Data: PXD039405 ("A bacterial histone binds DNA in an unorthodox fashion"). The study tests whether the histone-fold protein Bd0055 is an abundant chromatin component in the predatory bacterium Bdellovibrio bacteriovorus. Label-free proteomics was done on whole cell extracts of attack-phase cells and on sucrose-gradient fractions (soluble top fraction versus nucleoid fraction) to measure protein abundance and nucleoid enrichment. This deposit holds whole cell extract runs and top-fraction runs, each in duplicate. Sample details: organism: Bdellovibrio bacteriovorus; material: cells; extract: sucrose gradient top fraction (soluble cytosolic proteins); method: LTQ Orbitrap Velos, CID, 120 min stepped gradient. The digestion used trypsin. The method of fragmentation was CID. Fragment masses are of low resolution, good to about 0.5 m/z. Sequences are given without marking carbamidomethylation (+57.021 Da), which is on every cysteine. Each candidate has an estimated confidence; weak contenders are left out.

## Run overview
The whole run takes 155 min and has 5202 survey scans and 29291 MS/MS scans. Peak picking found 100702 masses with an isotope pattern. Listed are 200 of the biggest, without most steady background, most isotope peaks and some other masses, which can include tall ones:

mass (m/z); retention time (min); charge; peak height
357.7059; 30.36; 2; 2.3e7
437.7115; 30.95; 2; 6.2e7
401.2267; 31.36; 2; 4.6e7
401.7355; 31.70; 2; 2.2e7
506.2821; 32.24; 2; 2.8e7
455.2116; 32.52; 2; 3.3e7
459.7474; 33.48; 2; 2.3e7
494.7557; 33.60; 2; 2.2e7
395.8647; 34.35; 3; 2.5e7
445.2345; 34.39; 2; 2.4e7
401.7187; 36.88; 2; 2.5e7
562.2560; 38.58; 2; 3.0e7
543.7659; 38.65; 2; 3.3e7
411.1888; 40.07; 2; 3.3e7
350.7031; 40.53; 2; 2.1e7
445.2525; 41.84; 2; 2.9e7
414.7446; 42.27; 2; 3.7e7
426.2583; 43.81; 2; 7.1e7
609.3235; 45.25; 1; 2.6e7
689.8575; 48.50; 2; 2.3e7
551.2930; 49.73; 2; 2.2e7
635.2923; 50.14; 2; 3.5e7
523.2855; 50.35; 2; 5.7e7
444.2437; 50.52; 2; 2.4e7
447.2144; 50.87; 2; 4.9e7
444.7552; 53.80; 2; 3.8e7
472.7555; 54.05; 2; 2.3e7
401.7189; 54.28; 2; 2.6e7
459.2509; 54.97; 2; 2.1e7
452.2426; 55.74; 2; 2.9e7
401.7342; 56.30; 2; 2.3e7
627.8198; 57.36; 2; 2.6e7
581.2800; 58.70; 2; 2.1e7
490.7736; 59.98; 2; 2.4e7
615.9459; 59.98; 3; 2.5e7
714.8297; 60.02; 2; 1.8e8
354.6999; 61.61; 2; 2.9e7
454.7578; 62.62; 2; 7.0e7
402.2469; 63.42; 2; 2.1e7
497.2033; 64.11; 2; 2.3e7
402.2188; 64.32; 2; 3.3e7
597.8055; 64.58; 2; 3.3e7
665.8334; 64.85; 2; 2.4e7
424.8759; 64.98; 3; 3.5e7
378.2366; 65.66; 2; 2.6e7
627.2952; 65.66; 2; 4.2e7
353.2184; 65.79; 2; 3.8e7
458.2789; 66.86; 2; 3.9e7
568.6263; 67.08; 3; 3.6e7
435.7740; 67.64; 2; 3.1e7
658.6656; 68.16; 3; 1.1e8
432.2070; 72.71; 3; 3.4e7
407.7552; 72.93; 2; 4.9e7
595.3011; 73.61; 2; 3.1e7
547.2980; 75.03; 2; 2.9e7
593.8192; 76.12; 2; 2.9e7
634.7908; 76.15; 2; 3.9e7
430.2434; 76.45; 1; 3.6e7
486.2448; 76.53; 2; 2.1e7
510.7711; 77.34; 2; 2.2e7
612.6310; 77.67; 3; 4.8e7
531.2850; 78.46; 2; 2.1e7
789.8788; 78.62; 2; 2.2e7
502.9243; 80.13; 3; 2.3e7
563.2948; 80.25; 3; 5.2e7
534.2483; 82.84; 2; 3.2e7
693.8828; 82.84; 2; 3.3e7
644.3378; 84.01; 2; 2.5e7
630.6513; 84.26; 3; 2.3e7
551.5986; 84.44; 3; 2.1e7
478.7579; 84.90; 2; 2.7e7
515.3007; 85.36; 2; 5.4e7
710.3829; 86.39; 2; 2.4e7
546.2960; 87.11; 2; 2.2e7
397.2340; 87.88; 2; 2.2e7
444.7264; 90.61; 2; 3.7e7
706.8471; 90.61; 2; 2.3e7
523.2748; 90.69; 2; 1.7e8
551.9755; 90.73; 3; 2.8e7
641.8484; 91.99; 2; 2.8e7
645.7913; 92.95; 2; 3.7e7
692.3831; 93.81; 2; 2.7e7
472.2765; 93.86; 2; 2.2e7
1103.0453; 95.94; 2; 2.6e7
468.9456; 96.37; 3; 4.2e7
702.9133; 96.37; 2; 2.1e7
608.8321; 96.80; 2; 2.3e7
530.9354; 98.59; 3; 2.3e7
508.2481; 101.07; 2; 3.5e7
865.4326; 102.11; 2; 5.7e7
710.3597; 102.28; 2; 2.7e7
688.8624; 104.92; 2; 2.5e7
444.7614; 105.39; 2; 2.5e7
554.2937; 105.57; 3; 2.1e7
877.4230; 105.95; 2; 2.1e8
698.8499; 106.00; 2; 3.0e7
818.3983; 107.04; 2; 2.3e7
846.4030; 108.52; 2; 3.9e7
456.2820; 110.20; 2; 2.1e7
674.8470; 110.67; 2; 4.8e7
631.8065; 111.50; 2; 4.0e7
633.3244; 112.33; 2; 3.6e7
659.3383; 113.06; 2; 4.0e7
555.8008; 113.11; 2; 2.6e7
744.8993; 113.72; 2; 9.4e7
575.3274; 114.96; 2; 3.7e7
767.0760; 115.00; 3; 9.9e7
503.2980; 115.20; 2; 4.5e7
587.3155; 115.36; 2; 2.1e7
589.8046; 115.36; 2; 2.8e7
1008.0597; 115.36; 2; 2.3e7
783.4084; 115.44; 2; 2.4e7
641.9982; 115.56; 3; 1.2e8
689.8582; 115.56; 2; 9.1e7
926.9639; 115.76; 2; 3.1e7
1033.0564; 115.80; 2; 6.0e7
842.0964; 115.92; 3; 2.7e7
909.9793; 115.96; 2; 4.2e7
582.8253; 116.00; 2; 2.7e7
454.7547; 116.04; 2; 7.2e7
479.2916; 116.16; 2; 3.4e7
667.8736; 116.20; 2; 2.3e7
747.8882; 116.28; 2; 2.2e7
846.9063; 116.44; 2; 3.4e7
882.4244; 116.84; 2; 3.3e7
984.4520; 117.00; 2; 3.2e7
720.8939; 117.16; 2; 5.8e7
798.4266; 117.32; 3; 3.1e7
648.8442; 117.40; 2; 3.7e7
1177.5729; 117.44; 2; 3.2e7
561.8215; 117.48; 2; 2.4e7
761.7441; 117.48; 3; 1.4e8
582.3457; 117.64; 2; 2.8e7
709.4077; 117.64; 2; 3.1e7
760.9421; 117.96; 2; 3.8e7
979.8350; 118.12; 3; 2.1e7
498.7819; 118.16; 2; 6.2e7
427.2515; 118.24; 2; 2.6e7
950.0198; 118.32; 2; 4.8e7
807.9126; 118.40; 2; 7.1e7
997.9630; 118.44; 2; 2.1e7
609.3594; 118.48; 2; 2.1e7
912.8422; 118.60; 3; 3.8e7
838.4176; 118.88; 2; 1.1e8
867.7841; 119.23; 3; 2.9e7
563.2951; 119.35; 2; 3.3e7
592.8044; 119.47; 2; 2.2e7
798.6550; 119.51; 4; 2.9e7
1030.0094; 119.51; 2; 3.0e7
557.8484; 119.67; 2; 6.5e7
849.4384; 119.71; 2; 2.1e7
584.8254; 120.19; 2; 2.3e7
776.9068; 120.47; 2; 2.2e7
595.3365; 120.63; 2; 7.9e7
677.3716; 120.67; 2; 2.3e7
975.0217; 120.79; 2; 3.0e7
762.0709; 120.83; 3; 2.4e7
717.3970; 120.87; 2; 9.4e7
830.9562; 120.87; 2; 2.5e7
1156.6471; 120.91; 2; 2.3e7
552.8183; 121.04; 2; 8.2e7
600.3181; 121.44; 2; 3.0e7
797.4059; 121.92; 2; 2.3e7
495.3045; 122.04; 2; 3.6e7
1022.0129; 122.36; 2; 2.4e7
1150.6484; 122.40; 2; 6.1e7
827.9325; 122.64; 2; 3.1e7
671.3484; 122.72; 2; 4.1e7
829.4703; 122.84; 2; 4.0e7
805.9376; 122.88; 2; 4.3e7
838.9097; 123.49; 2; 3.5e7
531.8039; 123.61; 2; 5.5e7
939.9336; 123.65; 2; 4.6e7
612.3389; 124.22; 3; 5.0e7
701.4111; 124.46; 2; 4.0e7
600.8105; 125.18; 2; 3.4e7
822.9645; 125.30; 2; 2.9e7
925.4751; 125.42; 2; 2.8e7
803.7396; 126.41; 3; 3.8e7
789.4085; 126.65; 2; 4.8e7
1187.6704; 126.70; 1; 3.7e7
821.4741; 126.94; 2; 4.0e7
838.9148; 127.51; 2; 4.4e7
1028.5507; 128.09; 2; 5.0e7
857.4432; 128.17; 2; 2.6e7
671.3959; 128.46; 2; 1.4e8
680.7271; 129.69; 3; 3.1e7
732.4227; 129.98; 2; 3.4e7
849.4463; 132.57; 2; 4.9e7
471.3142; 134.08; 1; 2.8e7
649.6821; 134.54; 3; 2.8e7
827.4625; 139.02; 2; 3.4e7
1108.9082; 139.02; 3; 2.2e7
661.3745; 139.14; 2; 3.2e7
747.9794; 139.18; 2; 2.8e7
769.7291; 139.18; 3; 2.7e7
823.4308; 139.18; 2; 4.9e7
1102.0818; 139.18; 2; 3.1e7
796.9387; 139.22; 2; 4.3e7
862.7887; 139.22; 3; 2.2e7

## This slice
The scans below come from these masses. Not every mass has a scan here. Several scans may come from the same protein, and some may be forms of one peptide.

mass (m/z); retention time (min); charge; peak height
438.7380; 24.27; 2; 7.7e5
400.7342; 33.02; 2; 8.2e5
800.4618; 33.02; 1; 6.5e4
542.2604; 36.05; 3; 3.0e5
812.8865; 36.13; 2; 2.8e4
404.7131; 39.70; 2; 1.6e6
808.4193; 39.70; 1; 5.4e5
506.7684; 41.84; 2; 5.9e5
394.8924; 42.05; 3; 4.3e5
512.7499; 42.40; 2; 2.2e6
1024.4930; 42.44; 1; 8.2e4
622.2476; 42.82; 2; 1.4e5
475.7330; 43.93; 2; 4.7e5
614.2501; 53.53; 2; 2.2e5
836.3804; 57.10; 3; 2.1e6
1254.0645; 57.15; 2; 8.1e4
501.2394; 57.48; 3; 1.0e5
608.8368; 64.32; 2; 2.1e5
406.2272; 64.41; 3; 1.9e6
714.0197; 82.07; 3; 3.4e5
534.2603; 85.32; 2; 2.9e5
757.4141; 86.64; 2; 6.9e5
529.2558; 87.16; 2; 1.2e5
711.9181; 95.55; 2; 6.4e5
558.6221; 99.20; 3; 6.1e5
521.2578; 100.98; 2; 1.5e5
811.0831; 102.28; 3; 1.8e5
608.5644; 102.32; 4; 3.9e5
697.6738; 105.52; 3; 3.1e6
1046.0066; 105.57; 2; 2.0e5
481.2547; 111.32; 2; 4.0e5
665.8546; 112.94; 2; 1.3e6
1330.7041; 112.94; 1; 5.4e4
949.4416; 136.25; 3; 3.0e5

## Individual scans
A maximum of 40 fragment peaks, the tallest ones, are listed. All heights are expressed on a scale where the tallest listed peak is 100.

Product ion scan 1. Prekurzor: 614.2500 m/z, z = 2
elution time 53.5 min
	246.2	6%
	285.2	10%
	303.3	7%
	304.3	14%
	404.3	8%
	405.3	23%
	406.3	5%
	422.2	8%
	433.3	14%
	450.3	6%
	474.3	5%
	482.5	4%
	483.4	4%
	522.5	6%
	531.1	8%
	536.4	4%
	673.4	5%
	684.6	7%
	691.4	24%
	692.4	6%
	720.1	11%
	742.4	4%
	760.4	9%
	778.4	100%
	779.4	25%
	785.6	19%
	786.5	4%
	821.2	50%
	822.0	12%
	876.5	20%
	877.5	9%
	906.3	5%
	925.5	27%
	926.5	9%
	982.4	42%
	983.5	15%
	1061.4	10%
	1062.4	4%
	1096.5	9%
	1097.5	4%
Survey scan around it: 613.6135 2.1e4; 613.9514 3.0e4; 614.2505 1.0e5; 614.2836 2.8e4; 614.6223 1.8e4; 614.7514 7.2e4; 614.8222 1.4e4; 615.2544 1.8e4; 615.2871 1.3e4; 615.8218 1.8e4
Annotation:
246.2 → b2
285.2 → b3-H2O
303.3 → b3
304.3 → y2
422.2 → a4
433.3 → y3
450.3 → b4
673.4 → y5-H2O
691.4 → y5
692.4 → y5 M+1
760.4 → y6-H2O
778.4 → y6
779.4 → y6 M+1
906.3 → b8-H2O
925.5 → y7
926.5 → y7 M+1
982.4 → y8
983.5 → y8 M+1
1096.5 → y9
1097.5 → y9 M+1
Rank 1: MNGFSEEEER
Posterior probability: 99%
Other possibilities: none found
From: RNA polymerase sigma-54 factor (rpoN, Q6MPK9)

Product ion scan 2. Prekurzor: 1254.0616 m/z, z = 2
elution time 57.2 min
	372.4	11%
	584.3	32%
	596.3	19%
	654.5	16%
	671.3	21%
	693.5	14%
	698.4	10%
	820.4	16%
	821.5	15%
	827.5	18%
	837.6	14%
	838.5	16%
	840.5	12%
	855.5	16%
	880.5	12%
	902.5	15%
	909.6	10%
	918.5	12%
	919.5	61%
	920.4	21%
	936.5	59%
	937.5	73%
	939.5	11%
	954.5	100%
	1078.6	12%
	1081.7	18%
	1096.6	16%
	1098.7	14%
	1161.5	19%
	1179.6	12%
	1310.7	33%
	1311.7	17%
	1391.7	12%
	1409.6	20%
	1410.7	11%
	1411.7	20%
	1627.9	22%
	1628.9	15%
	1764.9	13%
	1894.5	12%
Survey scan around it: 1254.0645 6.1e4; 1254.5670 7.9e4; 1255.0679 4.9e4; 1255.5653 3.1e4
Annotation:
372.4 → y3
596.3 → b6-H2O
880.5 → b8
939.5 → a9
1078.6 → b10-H2O
1081.7 → y9-NH3
1096.6 → b10
1098.7 → y9
1179.6 → b11-H2O
1310.7 → y11
1311.7 → y11 M+1
1391.7 → b13-H2O
1409.6 → b13
1410.7 → b13 M+1
1411.7 → y12
1627.9 → y14
1628.9 → y14 M+1
1764.9 → y15
Rank 1: EAANEVEHSETPDQQNIQDPQK
Posterior probability: 90%
Other possibilities: none found
From: RNA polymerase sigma-54 factor (rpoN, Q6MPK9)

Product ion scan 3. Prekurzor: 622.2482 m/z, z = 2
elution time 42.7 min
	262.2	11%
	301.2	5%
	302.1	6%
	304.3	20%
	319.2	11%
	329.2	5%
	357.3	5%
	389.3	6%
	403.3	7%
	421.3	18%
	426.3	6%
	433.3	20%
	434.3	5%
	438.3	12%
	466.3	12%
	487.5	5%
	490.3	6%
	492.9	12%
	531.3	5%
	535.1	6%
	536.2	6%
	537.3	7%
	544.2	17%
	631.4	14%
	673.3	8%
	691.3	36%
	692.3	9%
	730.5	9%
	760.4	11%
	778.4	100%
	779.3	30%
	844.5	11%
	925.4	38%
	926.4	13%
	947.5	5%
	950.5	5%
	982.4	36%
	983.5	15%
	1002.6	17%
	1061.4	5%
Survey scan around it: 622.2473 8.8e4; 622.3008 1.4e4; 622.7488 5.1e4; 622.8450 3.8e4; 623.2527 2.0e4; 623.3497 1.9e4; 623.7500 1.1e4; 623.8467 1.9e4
Against scan 1, the neutral mass is about 16.00 Da heavier. The peaks in common include scan 1's y2, y3, y5, y6, y7 and y8. Moved by the same mass: scan 1's b2 to 262.2, b3 to 319.2, b4 to 466.3.
Annotation:
262.2 → b2
301.2 → b3-H2O
302.1 → b3-NH3
304.3 → y2
319.2 → b3
433.3 → y3
434.3 → y3 M+1
438.3 → a4
466.3 → b4
544.2 → y4-H2O
673.3 → y5-H2O
691.3 → y5
692.3 → y5 M+1
760.4 → y6-H2O
778.4 → y6
779.3 → y6 M+1
925.4 → y7
926.4 → y7 M+1
982.4 → y8
983.5 → y8 M+1
Rank 1: M[+15.9949]NGFSEEEER
Posterior probability: 99%
Other possibilities: none found
From: RNA polymerase sigma-54 factor (rpoN, Q6MPK9)

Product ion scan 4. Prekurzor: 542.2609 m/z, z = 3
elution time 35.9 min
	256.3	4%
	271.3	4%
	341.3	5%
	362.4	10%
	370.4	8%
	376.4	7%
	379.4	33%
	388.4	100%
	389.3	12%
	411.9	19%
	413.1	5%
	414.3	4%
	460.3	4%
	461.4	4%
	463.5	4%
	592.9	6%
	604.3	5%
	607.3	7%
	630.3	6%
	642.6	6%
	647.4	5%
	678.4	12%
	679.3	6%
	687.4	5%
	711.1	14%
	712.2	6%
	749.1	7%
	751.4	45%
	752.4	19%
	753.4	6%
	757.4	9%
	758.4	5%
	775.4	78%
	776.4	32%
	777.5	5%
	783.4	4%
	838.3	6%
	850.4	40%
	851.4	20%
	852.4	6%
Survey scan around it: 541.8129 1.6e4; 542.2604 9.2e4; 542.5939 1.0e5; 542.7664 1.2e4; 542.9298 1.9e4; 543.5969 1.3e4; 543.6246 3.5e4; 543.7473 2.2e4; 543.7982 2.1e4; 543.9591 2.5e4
Annotation:
341.3 → y3
379.4 → y7-H2O(2+)
388.4 → y7(2+)
460.3 → y4-H2O
592.9 → y10(2+)
604.3 → b5
607.3 → y5
678.4 → y6
679.3 → y6 M+1
711.1 → y12(2+)
751.4 → b6
752.4 → b6 M+1
757.4 → y7-H2O
775.4 → y7
776.4 → y7 M+1
850.4 → b7
851.4 → b7 M+1
Rank 1: M[+15.9949]GHVYFVPAEHHGK
Posterior probability: 99%
Other possibilities: none found
From: Probable chemoreceptor glutamine deamidase CheD (cheB, Q6MQ99)

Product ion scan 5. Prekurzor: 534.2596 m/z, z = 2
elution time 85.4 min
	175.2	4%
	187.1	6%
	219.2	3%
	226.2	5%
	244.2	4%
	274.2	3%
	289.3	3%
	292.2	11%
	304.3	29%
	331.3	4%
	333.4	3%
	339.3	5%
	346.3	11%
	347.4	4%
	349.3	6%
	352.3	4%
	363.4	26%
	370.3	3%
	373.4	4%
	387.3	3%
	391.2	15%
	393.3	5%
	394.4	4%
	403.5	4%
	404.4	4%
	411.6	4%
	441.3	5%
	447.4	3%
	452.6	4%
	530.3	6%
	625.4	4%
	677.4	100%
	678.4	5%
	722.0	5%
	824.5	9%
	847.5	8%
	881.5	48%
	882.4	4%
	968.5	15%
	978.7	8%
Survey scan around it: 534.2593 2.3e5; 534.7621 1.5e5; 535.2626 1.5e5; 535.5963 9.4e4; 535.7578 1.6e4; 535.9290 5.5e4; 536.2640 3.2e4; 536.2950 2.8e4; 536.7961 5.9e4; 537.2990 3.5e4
Annotation:
175.2 → y1
187.1 → b2
226.2 → b3-H2O
244.2 → b3
304.3 → y2
339.3 → y5(2+)
363.4 → a4
373.4 → b4-H2O
391.2 → b4
441.3 → y7(2+)
530.3 → y4
677.4 → y5
678.4 → y5 M+1
824.5 → y6
881.5 → y7
882.4 → y7 M+1
968.5 → y8
Rank 1: VSGFFPEER
Posterior probability: 99%
Other possibilities: none found
From: Exodeoxyribonuclease III (Bd3524, Q6MHL6)

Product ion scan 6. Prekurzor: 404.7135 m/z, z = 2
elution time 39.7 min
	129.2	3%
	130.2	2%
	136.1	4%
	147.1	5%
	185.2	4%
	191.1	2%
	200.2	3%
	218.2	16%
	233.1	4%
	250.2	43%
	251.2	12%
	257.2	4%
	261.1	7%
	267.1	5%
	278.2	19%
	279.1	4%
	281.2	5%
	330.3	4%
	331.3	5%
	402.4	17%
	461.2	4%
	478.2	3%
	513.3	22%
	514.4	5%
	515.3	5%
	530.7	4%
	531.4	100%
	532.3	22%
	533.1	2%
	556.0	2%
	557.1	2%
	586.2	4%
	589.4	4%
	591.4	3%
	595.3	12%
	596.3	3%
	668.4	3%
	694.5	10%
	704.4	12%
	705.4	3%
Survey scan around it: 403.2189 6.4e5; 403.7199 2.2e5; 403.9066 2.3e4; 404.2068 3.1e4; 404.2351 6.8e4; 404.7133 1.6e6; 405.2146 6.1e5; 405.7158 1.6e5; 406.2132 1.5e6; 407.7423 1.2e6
Annotation:
129.2 → y1-H2O
136.1 → Y immonium
147.1 → y1
200.2 → y2-H2O
218.2 → y2
250.2 → a2
261.1 → b2-NH3
278.2 → b2
331.3 → y3
402.4 → y4
461.2 → b4-NH3
478.2 → b4
513.3 → y5-H2O
531.4 → y5
532.3 → y5 M+1
591.4 → b5
694.5 → y6
Rank 1: NYEAIAK
Posterior probability: 99%
Other possibilities: none found
From: RNA polymerase sigma-54 factor (rpoN, Q6MPK9)

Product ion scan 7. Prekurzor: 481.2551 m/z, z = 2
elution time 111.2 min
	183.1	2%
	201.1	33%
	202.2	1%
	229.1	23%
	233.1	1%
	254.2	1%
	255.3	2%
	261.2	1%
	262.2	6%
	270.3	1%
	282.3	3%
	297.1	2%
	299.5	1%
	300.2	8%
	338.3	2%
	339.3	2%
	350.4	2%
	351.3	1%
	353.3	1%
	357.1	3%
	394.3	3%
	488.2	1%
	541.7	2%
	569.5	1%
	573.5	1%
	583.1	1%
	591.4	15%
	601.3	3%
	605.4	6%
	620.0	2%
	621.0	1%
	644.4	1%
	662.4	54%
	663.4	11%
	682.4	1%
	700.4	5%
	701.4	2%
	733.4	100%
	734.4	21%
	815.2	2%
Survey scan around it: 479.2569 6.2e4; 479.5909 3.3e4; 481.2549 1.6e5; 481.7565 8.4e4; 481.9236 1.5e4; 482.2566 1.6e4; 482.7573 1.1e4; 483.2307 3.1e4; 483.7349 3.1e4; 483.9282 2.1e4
Annotation:
201.1 → a2
229.1 → b2
262.2 → y2
282.3 → b3-H2O
300.2 → b3
357.1 → b4
601.3 → b6
605.4 → y5
662.4 → y6
663.4 → y6 M+1
700.4 → b7
701.4 → b7 M+1
733.4 → y7
734.4 → y7 M+1
Rank 1: DLAGMLVDK
Posterior probability: 99%
Other possibilities: none found
From: Probable chemoreceptor glutamine deamidase CheD (cheB, Q6MQ99)

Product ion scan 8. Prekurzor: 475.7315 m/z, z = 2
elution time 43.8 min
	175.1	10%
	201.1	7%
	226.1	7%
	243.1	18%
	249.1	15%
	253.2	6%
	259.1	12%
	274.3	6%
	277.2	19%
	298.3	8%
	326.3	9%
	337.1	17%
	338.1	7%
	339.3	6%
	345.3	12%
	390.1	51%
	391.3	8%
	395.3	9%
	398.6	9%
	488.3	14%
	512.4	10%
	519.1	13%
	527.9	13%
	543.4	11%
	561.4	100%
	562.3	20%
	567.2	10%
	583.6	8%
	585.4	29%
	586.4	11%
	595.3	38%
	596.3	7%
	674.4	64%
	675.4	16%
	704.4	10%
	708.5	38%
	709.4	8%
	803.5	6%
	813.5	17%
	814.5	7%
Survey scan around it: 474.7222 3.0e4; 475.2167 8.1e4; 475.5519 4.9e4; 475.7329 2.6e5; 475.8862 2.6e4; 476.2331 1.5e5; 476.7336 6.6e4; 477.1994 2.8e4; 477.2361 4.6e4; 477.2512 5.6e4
Annotation:
175.1 → y1
249.1 → a2
259.1 → b2-H2O
274.3 → y2
277.2 → b2
345.3 → y3
390.1 → b3
391.3 → b3 M+1
519.1 → b4
543.4 → y5-H2O
561.4 → y5
562.3 → y5 M+1
674.4 → y6
675.4 → y6 M+1
803.5 → y7
Rank 1: M[+15.9949]ELESAVR
Posterior probability: 90%
Other possibilities: none found
From: RNA polymerase sigma-54 factor (rpoN, Q6MPK9)

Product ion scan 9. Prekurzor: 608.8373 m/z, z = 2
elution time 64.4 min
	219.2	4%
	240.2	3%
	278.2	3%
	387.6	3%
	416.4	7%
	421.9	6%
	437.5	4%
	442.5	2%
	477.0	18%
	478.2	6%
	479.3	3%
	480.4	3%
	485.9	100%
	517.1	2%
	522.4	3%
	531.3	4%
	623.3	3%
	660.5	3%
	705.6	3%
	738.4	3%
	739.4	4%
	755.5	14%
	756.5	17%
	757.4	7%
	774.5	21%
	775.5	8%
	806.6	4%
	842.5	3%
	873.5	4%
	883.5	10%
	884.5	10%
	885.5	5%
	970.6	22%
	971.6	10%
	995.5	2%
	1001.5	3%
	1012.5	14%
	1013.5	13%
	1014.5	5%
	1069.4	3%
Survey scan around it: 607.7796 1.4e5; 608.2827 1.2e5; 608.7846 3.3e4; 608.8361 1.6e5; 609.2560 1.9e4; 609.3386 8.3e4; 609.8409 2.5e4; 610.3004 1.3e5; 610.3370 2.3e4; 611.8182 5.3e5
Annotation:
219.2 → a2
416.4 → y3
437.5 → y7(2+)
477.0 → y8-H2O(2+)
485.9 → y8(2+)
531.3 → y4
660.5 → y5
756.5 → y6-H2O
774.5 → y6
775.5 → y6 M+1
873.5 → y7
970.6 → y8
971.6 → y8 M+1
Rank 1: VFPVNEDRLK
Posterior probability: 99%
Other possibilities: none found
From: Putative septation protein SpoVG (spoVG, Q6MJH6)

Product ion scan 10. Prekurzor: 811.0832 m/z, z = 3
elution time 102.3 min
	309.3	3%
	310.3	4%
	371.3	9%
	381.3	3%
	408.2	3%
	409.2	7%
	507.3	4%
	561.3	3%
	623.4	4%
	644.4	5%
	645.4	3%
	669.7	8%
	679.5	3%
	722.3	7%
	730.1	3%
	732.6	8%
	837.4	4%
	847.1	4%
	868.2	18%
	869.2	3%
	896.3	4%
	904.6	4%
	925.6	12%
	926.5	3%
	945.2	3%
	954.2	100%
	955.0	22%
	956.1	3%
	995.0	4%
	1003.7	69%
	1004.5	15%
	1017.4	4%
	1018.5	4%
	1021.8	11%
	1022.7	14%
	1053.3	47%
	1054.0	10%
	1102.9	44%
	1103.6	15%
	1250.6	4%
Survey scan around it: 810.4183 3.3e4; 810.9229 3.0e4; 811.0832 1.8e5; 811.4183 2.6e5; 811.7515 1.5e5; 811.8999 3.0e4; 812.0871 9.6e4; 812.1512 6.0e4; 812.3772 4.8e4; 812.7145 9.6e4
Annotation:
309.3 → b3-H2O
310.3 → b3-NH3
371.3 → y3
408.2 → b4-H2O
409.2 → b4-NH3
623.4 → y5
644.4 → y11(2+)
669.7 → y18(3+)
679.5 → b7-H2O
722.3 → y6
732.6 → b14-H2O(2+)
837.4 → y7
868.2 → y15(2+)
925.6 → y16(2+)
945.2 → y17-H2O(2+)
954.2 → y17(2+)
1003.7 → y18(2+)
1021.8 → y9
1053.3 → y19(2+)
1102.9 → y20(2+)
Rank 1: QVVVVGDYNVAHEAIDVHDPVR
Posterior probability: 99%
Other possibilities: none found
From: Exodeoxyribonuclease III (Bd3524, Q6MHL6)

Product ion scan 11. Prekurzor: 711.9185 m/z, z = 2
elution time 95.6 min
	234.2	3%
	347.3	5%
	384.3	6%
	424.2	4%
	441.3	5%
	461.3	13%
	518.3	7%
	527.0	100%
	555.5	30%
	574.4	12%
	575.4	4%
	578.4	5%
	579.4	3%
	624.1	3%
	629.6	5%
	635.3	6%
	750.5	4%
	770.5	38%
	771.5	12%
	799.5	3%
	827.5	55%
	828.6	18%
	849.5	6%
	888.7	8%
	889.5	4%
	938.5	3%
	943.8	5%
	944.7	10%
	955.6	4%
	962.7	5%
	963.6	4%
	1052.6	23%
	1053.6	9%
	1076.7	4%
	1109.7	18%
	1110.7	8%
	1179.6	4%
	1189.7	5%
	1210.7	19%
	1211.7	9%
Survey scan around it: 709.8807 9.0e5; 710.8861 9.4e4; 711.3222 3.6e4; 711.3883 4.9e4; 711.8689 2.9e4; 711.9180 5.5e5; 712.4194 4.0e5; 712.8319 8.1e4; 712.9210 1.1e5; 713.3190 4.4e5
Annotation:
234.2 → y2
347.3 → y3
461.3 → y4
527.0 → y10(2+)
555.5 → y11(2+)
574.4 → y5
575.4 → y5 M+1
578.4 → b6-H2O
635.3 → b7-H2O
750.5 → b8
770.5 → y7
771.5 → y7 M+1
827.5 → y8
828.6 → y8 M+1
849.5 → b9
938.5 → y9-NH3
944.7 → b10-H2O
955.6 → y9
962.7 → b10
963.6 → b10 M+1
1052.6 → y10
1053.6 → y10 M+1
1076.7 → b11
1109.7 → y11
1110.7 → y11 M+1
1189.7 → b12
1210.7 → y12
1211.7 → y12 M+1
Rank 1: IVTGPQGPVLNLSK
Posterior probability: 99%
Other possibilities: none found
From: Probable chemoreceptor glutamine deamidase CheD (cheB, Q6MQ99)

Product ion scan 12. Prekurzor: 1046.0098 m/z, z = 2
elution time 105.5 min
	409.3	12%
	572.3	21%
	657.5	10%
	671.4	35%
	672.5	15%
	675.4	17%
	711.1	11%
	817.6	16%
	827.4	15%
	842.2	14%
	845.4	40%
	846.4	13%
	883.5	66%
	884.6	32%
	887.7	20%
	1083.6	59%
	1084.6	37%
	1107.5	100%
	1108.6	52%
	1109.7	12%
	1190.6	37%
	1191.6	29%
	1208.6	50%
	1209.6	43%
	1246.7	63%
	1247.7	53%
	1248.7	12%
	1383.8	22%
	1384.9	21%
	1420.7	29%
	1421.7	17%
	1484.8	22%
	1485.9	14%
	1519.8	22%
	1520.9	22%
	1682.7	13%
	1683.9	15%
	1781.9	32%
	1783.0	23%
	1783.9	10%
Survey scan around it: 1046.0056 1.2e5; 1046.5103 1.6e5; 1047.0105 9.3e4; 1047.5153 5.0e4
Annotation:
409.3 → y3
572.3 → y4
671.4 → y5
672.5 → y5 M+1
711.1 → b13(2+)
817.6 → a8
827.4 → b8-H2O
842.2 → b15(2+)
845.4 → b8
846.4 → b8 M+1
883.5 → y7
884.6 → y7 M+1
887.7 → y15(2+)
1083.6 → y9
1084.6 → y9 M+1
1107.5 → b10
1108.6 → b10 M+1
1190.6 → b11-H2O
1191.6 → b11-H2O M+1
1208.6 → b11
1209.6 → b11 M+1
1246.7 → y10
1247.7 → y10 M+1
1383.8 → y11
1384.9 → y11 M+1
1420.7 → b13
1421.7 → b13 M+1
1484.8 → y12
1485.9 → y12 M+1
1519.8 → b14
1520.9 → b14 M+1
1682.7 → b15
1781.9 → b16
1783.0 → b16 M+1
Rank 1: AFVSSDTHYVTPDVYVYK
Posterior probability: 99%
Other possibilities: none found
From: RNA polymerase sigma-54 factor (rpoN, Q6MPK9)

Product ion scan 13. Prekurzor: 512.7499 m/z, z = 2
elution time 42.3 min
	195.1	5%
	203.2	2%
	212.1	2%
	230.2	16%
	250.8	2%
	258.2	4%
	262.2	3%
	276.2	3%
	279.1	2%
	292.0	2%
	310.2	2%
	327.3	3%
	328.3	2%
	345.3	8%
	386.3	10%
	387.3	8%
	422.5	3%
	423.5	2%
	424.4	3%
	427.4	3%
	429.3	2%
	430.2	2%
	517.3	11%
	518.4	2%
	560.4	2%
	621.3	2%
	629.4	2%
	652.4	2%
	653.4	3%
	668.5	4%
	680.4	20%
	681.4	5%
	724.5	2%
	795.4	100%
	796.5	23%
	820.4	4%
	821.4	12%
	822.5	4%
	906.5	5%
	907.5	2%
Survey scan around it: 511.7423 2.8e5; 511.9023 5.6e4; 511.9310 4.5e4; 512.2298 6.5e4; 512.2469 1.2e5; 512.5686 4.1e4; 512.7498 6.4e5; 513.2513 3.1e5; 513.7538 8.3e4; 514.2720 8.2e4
Annotation:
212.1 → b2-H2O
230.2 → b2
258.2 → y2-H2O
276.2 → y2
327.3 → b3-H2O
345.3 → b3
386.3 → y3-H2O
517.3 → y4
518.4 → y4 M+1
621.3 → b5
680.4 → y5
681.4 → y5 M+1
795.4 → y6
796.5 → y6 M+1
906.5 → y7-NH3
907.5 → y7-NH3 M+1
Rank 1: TQDYIQEK
Posterior probability: 99%
Other possibilities: none found
From: RNA polymerase sigma-54 factor (rpoN, Q6MPK9)

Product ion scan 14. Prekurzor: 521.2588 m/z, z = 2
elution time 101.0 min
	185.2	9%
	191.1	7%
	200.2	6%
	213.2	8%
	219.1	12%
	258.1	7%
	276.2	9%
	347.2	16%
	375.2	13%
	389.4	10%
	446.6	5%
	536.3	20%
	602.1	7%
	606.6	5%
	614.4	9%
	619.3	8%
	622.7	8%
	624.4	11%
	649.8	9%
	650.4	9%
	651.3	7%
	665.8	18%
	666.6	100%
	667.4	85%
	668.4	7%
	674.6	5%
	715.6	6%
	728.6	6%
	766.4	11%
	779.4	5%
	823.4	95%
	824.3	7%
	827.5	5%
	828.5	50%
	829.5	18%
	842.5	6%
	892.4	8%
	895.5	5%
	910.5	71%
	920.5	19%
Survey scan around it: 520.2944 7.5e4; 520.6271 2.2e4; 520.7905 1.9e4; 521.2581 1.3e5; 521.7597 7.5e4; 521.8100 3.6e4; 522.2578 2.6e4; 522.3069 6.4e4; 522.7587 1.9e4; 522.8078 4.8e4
Annotation:
191.1 → a2
219.1 → b2
276.2 → y2 or b3
347.2 → a4
375.2 → b4
389.4 → y3
536.3 → y4
650.4 → y5-NH3
667.4 → y5
668.4 → y5 M+1
766.4 → y6 or b7
823.4 → y7
824.3 → y7 M+1
892.4 → y8-H2O
895.5 → b8
910.5 → y8
Rank 1: MSGVMFLEK
Posterior probability: 99%
Other possibilities: none found
From: Probable chemoreceptor glutamine deamidase CheD (cheB, Q6MQ99)

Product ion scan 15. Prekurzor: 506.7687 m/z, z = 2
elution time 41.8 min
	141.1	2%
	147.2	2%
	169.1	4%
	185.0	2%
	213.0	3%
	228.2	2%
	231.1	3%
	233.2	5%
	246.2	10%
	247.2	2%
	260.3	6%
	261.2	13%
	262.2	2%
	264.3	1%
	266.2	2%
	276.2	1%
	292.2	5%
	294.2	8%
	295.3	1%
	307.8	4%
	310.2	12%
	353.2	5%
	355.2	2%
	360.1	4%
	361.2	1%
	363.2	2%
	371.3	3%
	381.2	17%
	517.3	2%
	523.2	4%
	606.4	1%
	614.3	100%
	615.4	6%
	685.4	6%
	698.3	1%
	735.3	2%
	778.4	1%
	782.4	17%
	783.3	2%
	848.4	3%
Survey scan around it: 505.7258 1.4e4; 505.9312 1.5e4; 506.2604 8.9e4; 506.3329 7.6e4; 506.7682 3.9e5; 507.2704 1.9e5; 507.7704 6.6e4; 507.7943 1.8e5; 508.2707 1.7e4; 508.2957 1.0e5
Annotation:
147.2 → y1
213.0 → b2-H2O
231.1 → b2
260.3 → y2
307.8 → y5(2+)
310.2 → b3-H2O
381.2 → b4-H2O
614.3 → y5
615.4 → y5 M+1
685.4 → y6
782.4 → y7
783.3 → y7 M+1
848.4 → b8-H2O
Rank 1: ETPAPQEIK
Posterior probability: 99%
Other possibilities: none found
From: Probable chemoreceptor glutamine deamidase CheD (cheB, Q6MQ99)

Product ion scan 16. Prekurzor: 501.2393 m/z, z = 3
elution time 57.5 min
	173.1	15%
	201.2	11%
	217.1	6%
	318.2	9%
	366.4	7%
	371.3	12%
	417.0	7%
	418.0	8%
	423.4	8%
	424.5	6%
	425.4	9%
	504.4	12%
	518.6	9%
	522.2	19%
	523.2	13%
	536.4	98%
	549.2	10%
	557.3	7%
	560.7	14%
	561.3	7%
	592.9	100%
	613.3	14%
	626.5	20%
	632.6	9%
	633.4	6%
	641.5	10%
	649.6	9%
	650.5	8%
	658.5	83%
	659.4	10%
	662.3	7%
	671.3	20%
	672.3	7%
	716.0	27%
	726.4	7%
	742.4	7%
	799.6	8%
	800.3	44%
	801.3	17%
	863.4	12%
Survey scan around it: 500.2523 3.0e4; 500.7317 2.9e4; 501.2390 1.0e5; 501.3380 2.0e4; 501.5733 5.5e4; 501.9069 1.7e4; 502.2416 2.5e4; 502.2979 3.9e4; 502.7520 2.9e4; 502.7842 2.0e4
Annotation:
318.2 → b3
423.4 → y6-H2O(2+)
518.6 → b9(2+)
536.4 → y8(2+)
592.9 → y9(2+)
613.3 → y4
658.5 → y10(2+)
716.0 → y11(2+)
726.4 → y5
863.4 → y6
Rank 1: ADMLAHHLM[+15.9949]QYR
Posterior probability: 99%
Other possibilities: none found
From: Probable chemoreceptor glutamine deamidase CheD (cheB, Q6MQ99)

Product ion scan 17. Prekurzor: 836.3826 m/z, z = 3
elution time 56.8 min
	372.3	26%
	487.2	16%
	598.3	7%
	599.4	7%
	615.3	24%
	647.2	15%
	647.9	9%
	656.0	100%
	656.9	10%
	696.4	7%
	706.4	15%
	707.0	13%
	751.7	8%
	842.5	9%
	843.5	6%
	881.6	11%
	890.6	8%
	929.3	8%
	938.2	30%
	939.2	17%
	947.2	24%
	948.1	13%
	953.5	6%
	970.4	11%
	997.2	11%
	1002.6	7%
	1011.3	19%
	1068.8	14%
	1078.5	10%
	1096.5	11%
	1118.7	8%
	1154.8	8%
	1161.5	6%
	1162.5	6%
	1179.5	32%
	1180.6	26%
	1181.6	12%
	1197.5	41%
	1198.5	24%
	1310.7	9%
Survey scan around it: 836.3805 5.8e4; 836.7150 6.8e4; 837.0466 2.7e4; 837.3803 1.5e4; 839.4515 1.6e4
Same neutral mass as scan 2, in a different charge state and at about the same time. Recurring here: scan 2's b10, y3 and y11.
Annotation:
372.3 → y3
487.2 → y4
598.3 → y5-NH3
615.3 → y5
647.9 → b12(2+)
656.0 → y11(2+)
696.4 → b13-H2O(2+)
706.4 → y12(2+)
842.5 → y7
881.6 → b16-H2O(2+)
890.6 → b16(2+)
938.2 → b17-H2O(2+)
947.2 → b17(2+)
953.5 → y8-NH3
970.4 → y8
997.2 → y17(2+)
1011.3 → b18(2+)
1068.8 → b19(2+)
1078.5 → b10-H2O
1096.5 → b10
1118.7 → y19(2+)
1179.5 → b11-H2O
1180.6 → b11-H2O M+1
1197.5 → b11
1198.5 → b11 M+1
1310.7 → y11
Rank 1: EAANEVEHSETPDQQNIQDPQK
Posterior probability: 99%
Other possibilities: none found
From: RNA polymerase sigma-54 factor (rpoN, Q6MPK9)

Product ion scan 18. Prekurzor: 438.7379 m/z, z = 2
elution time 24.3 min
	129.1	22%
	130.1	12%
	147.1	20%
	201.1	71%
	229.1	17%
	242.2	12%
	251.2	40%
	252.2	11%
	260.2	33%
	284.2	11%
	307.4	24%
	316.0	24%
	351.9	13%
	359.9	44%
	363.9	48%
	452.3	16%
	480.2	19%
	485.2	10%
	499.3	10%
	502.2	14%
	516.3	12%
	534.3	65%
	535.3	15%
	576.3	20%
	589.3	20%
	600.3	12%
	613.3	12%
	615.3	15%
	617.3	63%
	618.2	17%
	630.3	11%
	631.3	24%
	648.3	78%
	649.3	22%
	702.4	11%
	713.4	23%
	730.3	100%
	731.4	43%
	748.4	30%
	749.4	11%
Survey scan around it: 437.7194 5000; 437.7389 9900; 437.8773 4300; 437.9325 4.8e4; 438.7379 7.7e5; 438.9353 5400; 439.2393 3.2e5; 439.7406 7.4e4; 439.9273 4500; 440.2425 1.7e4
Annotation:
129.1 → y1-H2O
147.1 → y1
201.1 → a2
229.1 → b2
242.2 → y2-H2O
260.2 → y2
480.2 → b4
534.3 → y4
535.3 → y4 M+1
589.3 → a5
600.3 → b5-NH3
617.3 → b5
618.2 → b5 M+1
631.3 → y5-NH3
648.3 → y5
649.3 → y5 M+1
713.4 → b6-NH3
730.3 → b6
731.4 → b6 M+1
Rank 1: DLNHHLK
Posterior probability: 98%
Other possibilities: none found
From: Exodeoxyribonuclease III (Bd3524, Q6MHL6)

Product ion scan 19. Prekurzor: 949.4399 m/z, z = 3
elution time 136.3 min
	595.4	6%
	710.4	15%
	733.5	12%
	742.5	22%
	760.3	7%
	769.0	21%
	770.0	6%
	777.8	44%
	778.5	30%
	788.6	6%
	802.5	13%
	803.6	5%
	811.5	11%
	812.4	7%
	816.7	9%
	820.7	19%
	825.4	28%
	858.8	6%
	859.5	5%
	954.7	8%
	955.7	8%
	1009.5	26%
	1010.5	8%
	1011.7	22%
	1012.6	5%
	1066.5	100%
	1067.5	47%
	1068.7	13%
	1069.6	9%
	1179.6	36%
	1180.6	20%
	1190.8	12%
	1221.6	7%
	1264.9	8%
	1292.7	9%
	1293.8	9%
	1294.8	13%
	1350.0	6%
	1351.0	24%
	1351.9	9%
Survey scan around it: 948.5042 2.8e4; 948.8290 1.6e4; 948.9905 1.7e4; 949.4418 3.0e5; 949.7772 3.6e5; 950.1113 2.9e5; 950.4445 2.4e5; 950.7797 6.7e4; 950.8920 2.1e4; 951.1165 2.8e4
Annotation:
595.4 → y5
710.4 → y6
742.5 → b13(2+)
769.0 → b14-H2O(2+)
777.8 → b14(2+)
825.4 → y7
1009.5 → y9
1010.5 → y9 M+1
1011.7 → b19(2+)
1066.5 → y10
1067.5 → y10 M+1
1179.6 → y11
1180.6 → y11 M+1
1190.8 → y22(2+)
1292.7 → y12
1293.8 → y12 M+1
1350.0 → y25(2+)
1351.0 → b25(2+)
Rank 1: M[+15.9949]N[+0.9840]GFSEEEERAADALIGAIDDDGYIK
Posterior probability: 75%
Other possibilities: M[+15.9949]NGFSEEEERAADALIGAIDDDGYIK isolated at M+1, probability 10%
From: RNA polymerase sigma-54 factor (rpoN, Q6MPK9)

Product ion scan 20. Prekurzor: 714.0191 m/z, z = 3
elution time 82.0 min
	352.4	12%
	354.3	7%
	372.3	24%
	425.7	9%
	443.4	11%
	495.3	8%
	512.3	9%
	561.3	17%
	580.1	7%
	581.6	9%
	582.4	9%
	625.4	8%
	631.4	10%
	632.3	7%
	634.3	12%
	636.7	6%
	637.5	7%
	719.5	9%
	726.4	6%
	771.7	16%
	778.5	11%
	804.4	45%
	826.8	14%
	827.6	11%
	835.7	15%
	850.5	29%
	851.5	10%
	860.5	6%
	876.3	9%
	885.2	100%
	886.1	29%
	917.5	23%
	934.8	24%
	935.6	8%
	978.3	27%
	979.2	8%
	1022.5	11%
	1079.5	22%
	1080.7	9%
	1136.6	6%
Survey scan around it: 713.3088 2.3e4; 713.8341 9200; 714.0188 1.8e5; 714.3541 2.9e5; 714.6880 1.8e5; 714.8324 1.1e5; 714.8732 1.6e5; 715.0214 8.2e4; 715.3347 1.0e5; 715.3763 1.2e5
Annotation:
352.4 → y6(2+)
372.3 → y3 or b5
443.4 → y4
636.7 → b13-H2O(2+)
719.5 → b14(2+)
771.7 → y13(2+)
835.7 → y14(2+)
850.5 → y7
851.5 → y7 M+1
885.2 → y15(2+) or b17(2+)
934.8 → y16(2+)
978.3 → y17(2+)
Rank 1: GGASVVQHPEEAQFPYAPQK
Posterior probability: 90%
Other possibilities: none found
From: Probable chemoreceptor glutamine deamidase CheD (cheB, Q6MQ99)

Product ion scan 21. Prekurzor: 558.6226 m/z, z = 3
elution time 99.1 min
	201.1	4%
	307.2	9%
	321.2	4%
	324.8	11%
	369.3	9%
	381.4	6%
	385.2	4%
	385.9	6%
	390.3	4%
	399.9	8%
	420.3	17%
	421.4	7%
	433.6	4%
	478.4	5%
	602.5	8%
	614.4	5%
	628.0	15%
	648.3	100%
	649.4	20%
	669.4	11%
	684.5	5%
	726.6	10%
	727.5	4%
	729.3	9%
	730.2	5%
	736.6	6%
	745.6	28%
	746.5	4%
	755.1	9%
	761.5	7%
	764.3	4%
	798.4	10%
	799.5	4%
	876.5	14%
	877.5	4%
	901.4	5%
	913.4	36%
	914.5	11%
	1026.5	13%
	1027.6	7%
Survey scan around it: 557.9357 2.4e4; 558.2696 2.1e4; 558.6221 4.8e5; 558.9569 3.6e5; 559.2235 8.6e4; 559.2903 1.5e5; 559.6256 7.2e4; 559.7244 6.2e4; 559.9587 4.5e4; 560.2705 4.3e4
Annotation:
307.2 → y2
324.8 → y5(2+)
381.4 → y6(2+)
399.9 → b7(2+)
420.3 → y3
628.0 → b11(2+)
648.3 → y5
649.4 → y5 M+1
669.4 → b6
684.5 → b12(2+)
745.6 → y12(2+)
761.5 → y6
798.4 → b7
799.5 → b7 M+1
876.5 → y7
877.5 → y7 M+1
913.4 → b8
914.5 → b8 M+1
1026.5 → b9
1027.6 → b9 M+1
Rank 1: ALNRDVEDIVEICK
Posterior probability: 99%
Other possibilities: none found
From: RNA polymerase sigma-54 factor (rpoN, Q6MPK9)

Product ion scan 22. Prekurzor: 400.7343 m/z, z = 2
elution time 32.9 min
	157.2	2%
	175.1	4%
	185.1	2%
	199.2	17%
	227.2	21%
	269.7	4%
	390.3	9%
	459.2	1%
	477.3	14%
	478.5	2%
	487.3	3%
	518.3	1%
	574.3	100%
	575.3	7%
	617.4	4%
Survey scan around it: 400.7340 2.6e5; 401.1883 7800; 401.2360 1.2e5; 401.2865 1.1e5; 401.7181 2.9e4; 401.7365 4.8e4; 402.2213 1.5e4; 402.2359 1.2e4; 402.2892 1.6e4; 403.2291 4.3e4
Annotation:
157.2 → y1-H2O
175.1 → y1
199.2 → a2
227.2 → b2
390.3 → y3
459.2 → y4-H2O
477.3 → y4
574.3 → y5
575.3 → y5 M+1
Rank 1: ILPSSQR
Posterior probability: 98%
Other possibilities: none found
From: RNA polymerase sigma-54 factor (rpoN, Q6MPK9)

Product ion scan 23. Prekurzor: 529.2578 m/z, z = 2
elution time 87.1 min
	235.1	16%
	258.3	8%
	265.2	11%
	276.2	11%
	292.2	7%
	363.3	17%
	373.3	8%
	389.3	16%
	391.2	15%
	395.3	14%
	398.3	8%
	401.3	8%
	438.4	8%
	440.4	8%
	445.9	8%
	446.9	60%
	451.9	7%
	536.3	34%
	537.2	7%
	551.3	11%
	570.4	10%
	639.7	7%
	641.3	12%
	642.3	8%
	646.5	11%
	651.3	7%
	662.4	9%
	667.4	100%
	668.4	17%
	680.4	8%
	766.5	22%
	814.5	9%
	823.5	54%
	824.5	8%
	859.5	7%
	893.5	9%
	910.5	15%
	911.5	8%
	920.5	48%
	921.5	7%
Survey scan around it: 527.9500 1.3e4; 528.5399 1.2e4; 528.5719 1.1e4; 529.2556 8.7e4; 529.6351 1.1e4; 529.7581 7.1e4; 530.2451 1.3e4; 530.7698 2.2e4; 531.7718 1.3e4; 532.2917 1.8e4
Compared with scan 14, this peptide measures about 16.00 Da heavier. Recurring here: scan 14's y3, y4, y5, y7 and y8. Moved by the same mass: that scan's b2 to 235.1, b4 to 391.2, b8 to 911.5.
Annotation:
235.1 → b2
258.3 → y2-H2O
276.2 → y2
292.2 → b3
373.3 → b4-H2O
389.3 → y3
391.2 → b4
446.9 → y8-H2O(2+)
536.3 → y4
537.2 → y4 M+1
651.3 → b6-H2O
667.4 → y5
668.4 → y5 M+1
766.5 → y6
823.5 → y7
824.5 → y7 M+1
893.5 → b8-H2O or y8-NH3
910.5 → y8
911.5 → b8
Rank 1: M[+15.9949]SGVMFLEK
Posterior probability: 99%
Other possibilities: none found
From: Probable chemoreceptor glutamine deamidase CheD (cheB, Q6MQ99)

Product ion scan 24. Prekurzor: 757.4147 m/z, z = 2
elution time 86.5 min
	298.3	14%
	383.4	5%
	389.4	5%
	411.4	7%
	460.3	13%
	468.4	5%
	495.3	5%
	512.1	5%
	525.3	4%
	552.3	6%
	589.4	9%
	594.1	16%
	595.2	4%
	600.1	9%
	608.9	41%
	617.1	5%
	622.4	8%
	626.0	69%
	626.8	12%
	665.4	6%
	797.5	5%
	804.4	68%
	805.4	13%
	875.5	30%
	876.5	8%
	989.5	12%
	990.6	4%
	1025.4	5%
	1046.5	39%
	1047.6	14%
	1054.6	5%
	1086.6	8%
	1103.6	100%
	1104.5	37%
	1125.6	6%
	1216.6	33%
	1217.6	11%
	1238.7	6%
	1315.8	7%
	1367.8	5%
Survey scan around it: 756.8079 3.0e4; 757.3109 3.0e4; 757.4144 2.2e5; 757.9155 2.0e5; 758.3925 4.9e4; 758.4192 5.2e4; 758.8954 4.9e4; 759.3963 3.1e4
Annotation:
298.3 → b3
383.4 → a4
389.4 → y3
411.4 → b4
460.3 → y4
468.4 → b5
495.3 → y10(2+)
525.3 → b6
552.3 → y12(2+)
589.4 → y5
600.1 → y13-H2O(2+)
608.9 → y13(2+)
622.4 → b7-NH3
804.4 → y8
805.4 → y8 M+1
875.5 → y9
876.5 → y9 M+1
989.5 → y10
990.6 → y10 M+1
1046.5 → y11
1047.6 → y11 M+1
1054.6 → b12
1086.6 → y12-NH3
1103.6 → y12
1104.5 → y12 M+1
1125.6 → b13
1216.6 → y13
1217.6 → y13 M+1
1238.7 → b14
1315.8 → y14
1367.8 → b15
Rank 1: VVVLGGNAGSAEALEK
Posterior probability: 99%
Other possibilities: none found
From: Probable chemoreceptor glutamine deamidase CheD (cheB, Q6MQ99)

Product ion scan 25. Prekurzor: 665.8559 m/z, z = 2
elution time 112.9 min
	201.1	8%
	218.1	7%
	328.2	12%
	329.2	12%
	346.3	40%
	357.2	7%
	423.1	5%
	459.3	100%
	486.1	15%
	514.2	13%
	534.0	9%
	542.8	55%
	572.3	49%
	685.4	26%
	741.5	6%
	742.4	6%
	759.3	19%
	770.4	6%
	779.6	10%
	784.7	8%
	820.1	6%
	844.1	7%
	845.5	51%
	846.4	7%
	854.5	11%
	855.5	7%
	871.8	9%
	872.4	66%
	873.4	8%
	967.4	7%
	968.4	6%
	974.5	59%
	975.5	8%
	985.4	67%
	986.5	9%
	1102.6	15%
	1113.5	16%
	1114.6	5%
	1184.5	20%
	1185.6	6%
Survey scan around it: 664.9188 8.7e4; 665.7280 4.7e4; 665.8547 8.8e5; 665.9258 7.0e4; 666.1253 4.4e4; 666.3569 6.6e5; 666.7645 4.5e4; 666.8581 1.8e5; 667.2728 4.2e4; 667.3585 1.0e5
Annotation:
201.1 → a2 or y2-NH3
218.1 → y2
328.2 → y3-H2O
329.2 → a3 or y3-NH3
346.3 → y3
357.2 → b3
423.1 → y7(2+)
459.3 → y4
486.1 → b4
542.8 → y9-H2O(2+)
572.3 → y5
685.4 → y6
759.3 → b6
845.5 → y7
846.4 → y7 M+1
872.4 → b7
873.4 → b7 M+1
967.4 → b8-H2O
974.5 → y8
975.5 → y8 M+1
985.4 → b8
986.5 → b8 M+1
1102.6 → y9
1113.5 → b9
1114.6 → b9 M+1
1184.5 → b10
1185.6 → b10 M+1
Rank 1: DLQECLLIQAK
Posterior probability: 99%
Other possibilities: none found
From: RNA polymerase sigma-54 factor (rpoN, Q6MPK9)

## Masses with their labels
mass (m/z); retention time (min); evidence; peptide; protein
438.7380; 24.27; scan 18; DLNHHLK; Exodeoxyribonuclease III (Q6MHL6)
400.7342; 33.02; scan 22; ILPSSQR; rpoN
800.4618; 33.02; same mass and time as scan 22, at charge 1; ILPSSQR; rpoN
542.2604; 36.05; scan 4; M[+15.9949]GHVYFVPAEHHGK; cheB
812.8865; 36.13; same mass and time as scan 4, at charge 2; M[+15.9949]GHVYFVPAEHHGK; cheB
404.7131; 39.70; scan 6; NYEAIAK; rpoN
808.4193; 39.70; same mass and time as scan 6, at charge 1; NYEAIAK; rpoN
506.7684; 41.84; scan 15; ETPAPQEIK; cheB
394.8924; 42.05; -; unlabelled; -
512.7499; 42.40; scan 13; TQDYIQEK; rpoN
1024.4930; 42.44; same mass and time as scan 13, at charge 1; TQDYIQEK; rpoN
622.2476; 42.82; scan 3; M[+15.9949]NGFSEEEER; rpoN
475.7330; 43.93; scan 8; M[+15.9949]ELESAVR; rpoN
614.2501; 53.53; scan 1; MNGFSEEEER; rpoN
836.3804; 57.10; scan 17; EAANEVEHSETPDQQNIQDPQK; rpoN
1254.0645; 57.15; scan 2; EAANEVEHSETPDQQNIQDPQK; rpoN
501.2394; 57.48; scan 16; ADMLAHHLM[+15.9949]QYR; cheB
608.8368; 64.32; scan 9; VFPVNEDRLK; spoVG
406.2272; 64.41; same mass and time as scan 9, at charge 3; VFPVNEDRLK; spoVG
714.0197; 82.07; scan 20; GGASVVQHPEEAQFPYAPQK; cheB
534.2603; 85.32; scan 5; VSGFFPEER; Exodeoxyribonuclease III (Q6MHL6)
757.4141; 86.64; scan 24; VVVLGGNAGSAEALEK; cheB
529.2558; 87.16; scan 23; M[+15.9949]SGVMFLEK; cheB
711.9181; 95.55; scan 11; IVTGPQGPVLNLSK; cheB
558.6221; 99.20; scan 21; ALNRDVEDIVEICK; rpoN
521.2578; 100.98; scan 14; MSGVMFLEK; cheB
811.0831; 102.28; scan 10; QVVVVGDYNVAHEAIDVHDPVR; Exodeoxyribonuclease III (Q6MHL6)
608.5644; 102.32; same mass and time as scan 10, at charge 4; QVVVVGDYNVAHEAIDVHDPVR; Exodeoxyribonuclease III (Q6MHL6)
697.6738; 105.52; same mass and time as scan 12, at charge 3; AFVSSDTHYVTPDVYVYK; rpoN
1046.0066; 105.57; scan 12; AFVSSDTHYVTPDVYVYK; rpoN
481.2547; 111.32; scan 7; DLAGMLVDK; cheB
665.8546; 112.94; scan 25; DLQECLLIQAK; rpoN
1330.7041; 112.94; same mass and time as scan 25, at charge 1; DLQECLLIQAK; rpoN
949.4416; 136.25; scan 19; M[+15.9949]N[+0.9840]GFSEEEERAADALIGAIDDDGYIK (uncertain); rpoN

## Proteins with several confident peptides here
- Scans 1, 2, 3, 6, 8, 12, 13, 17, 19, 21, 22 and 25: 10 peptides of RNA polymerase sigma-54 factor (rpoN, Q6MPK9). These scans cover residues 31-38, 64-85, 135-160, 196-206, 230-250, 262-279, 316-323 and 468-474 of its 478 residues.
- Scans 4, 7, 11, 14, 15, 16, 20, 23 and 24: 8 peptides of Probable chemoreceptor glutamine deamidase CheD (cheB, Q6MQ99). These scans cover residues 229-237, 284-292, 307-315, 332-347, 396-423, 472-491 and 504-515 of its 520 residues.
- Scans 5, 10 and 18: 3 peptides of Exodeoxyribonuclease III (Bd3524, Q6MHL6). These scans cover residues 158-164, 172-193 and 197-205 of its 285 residues.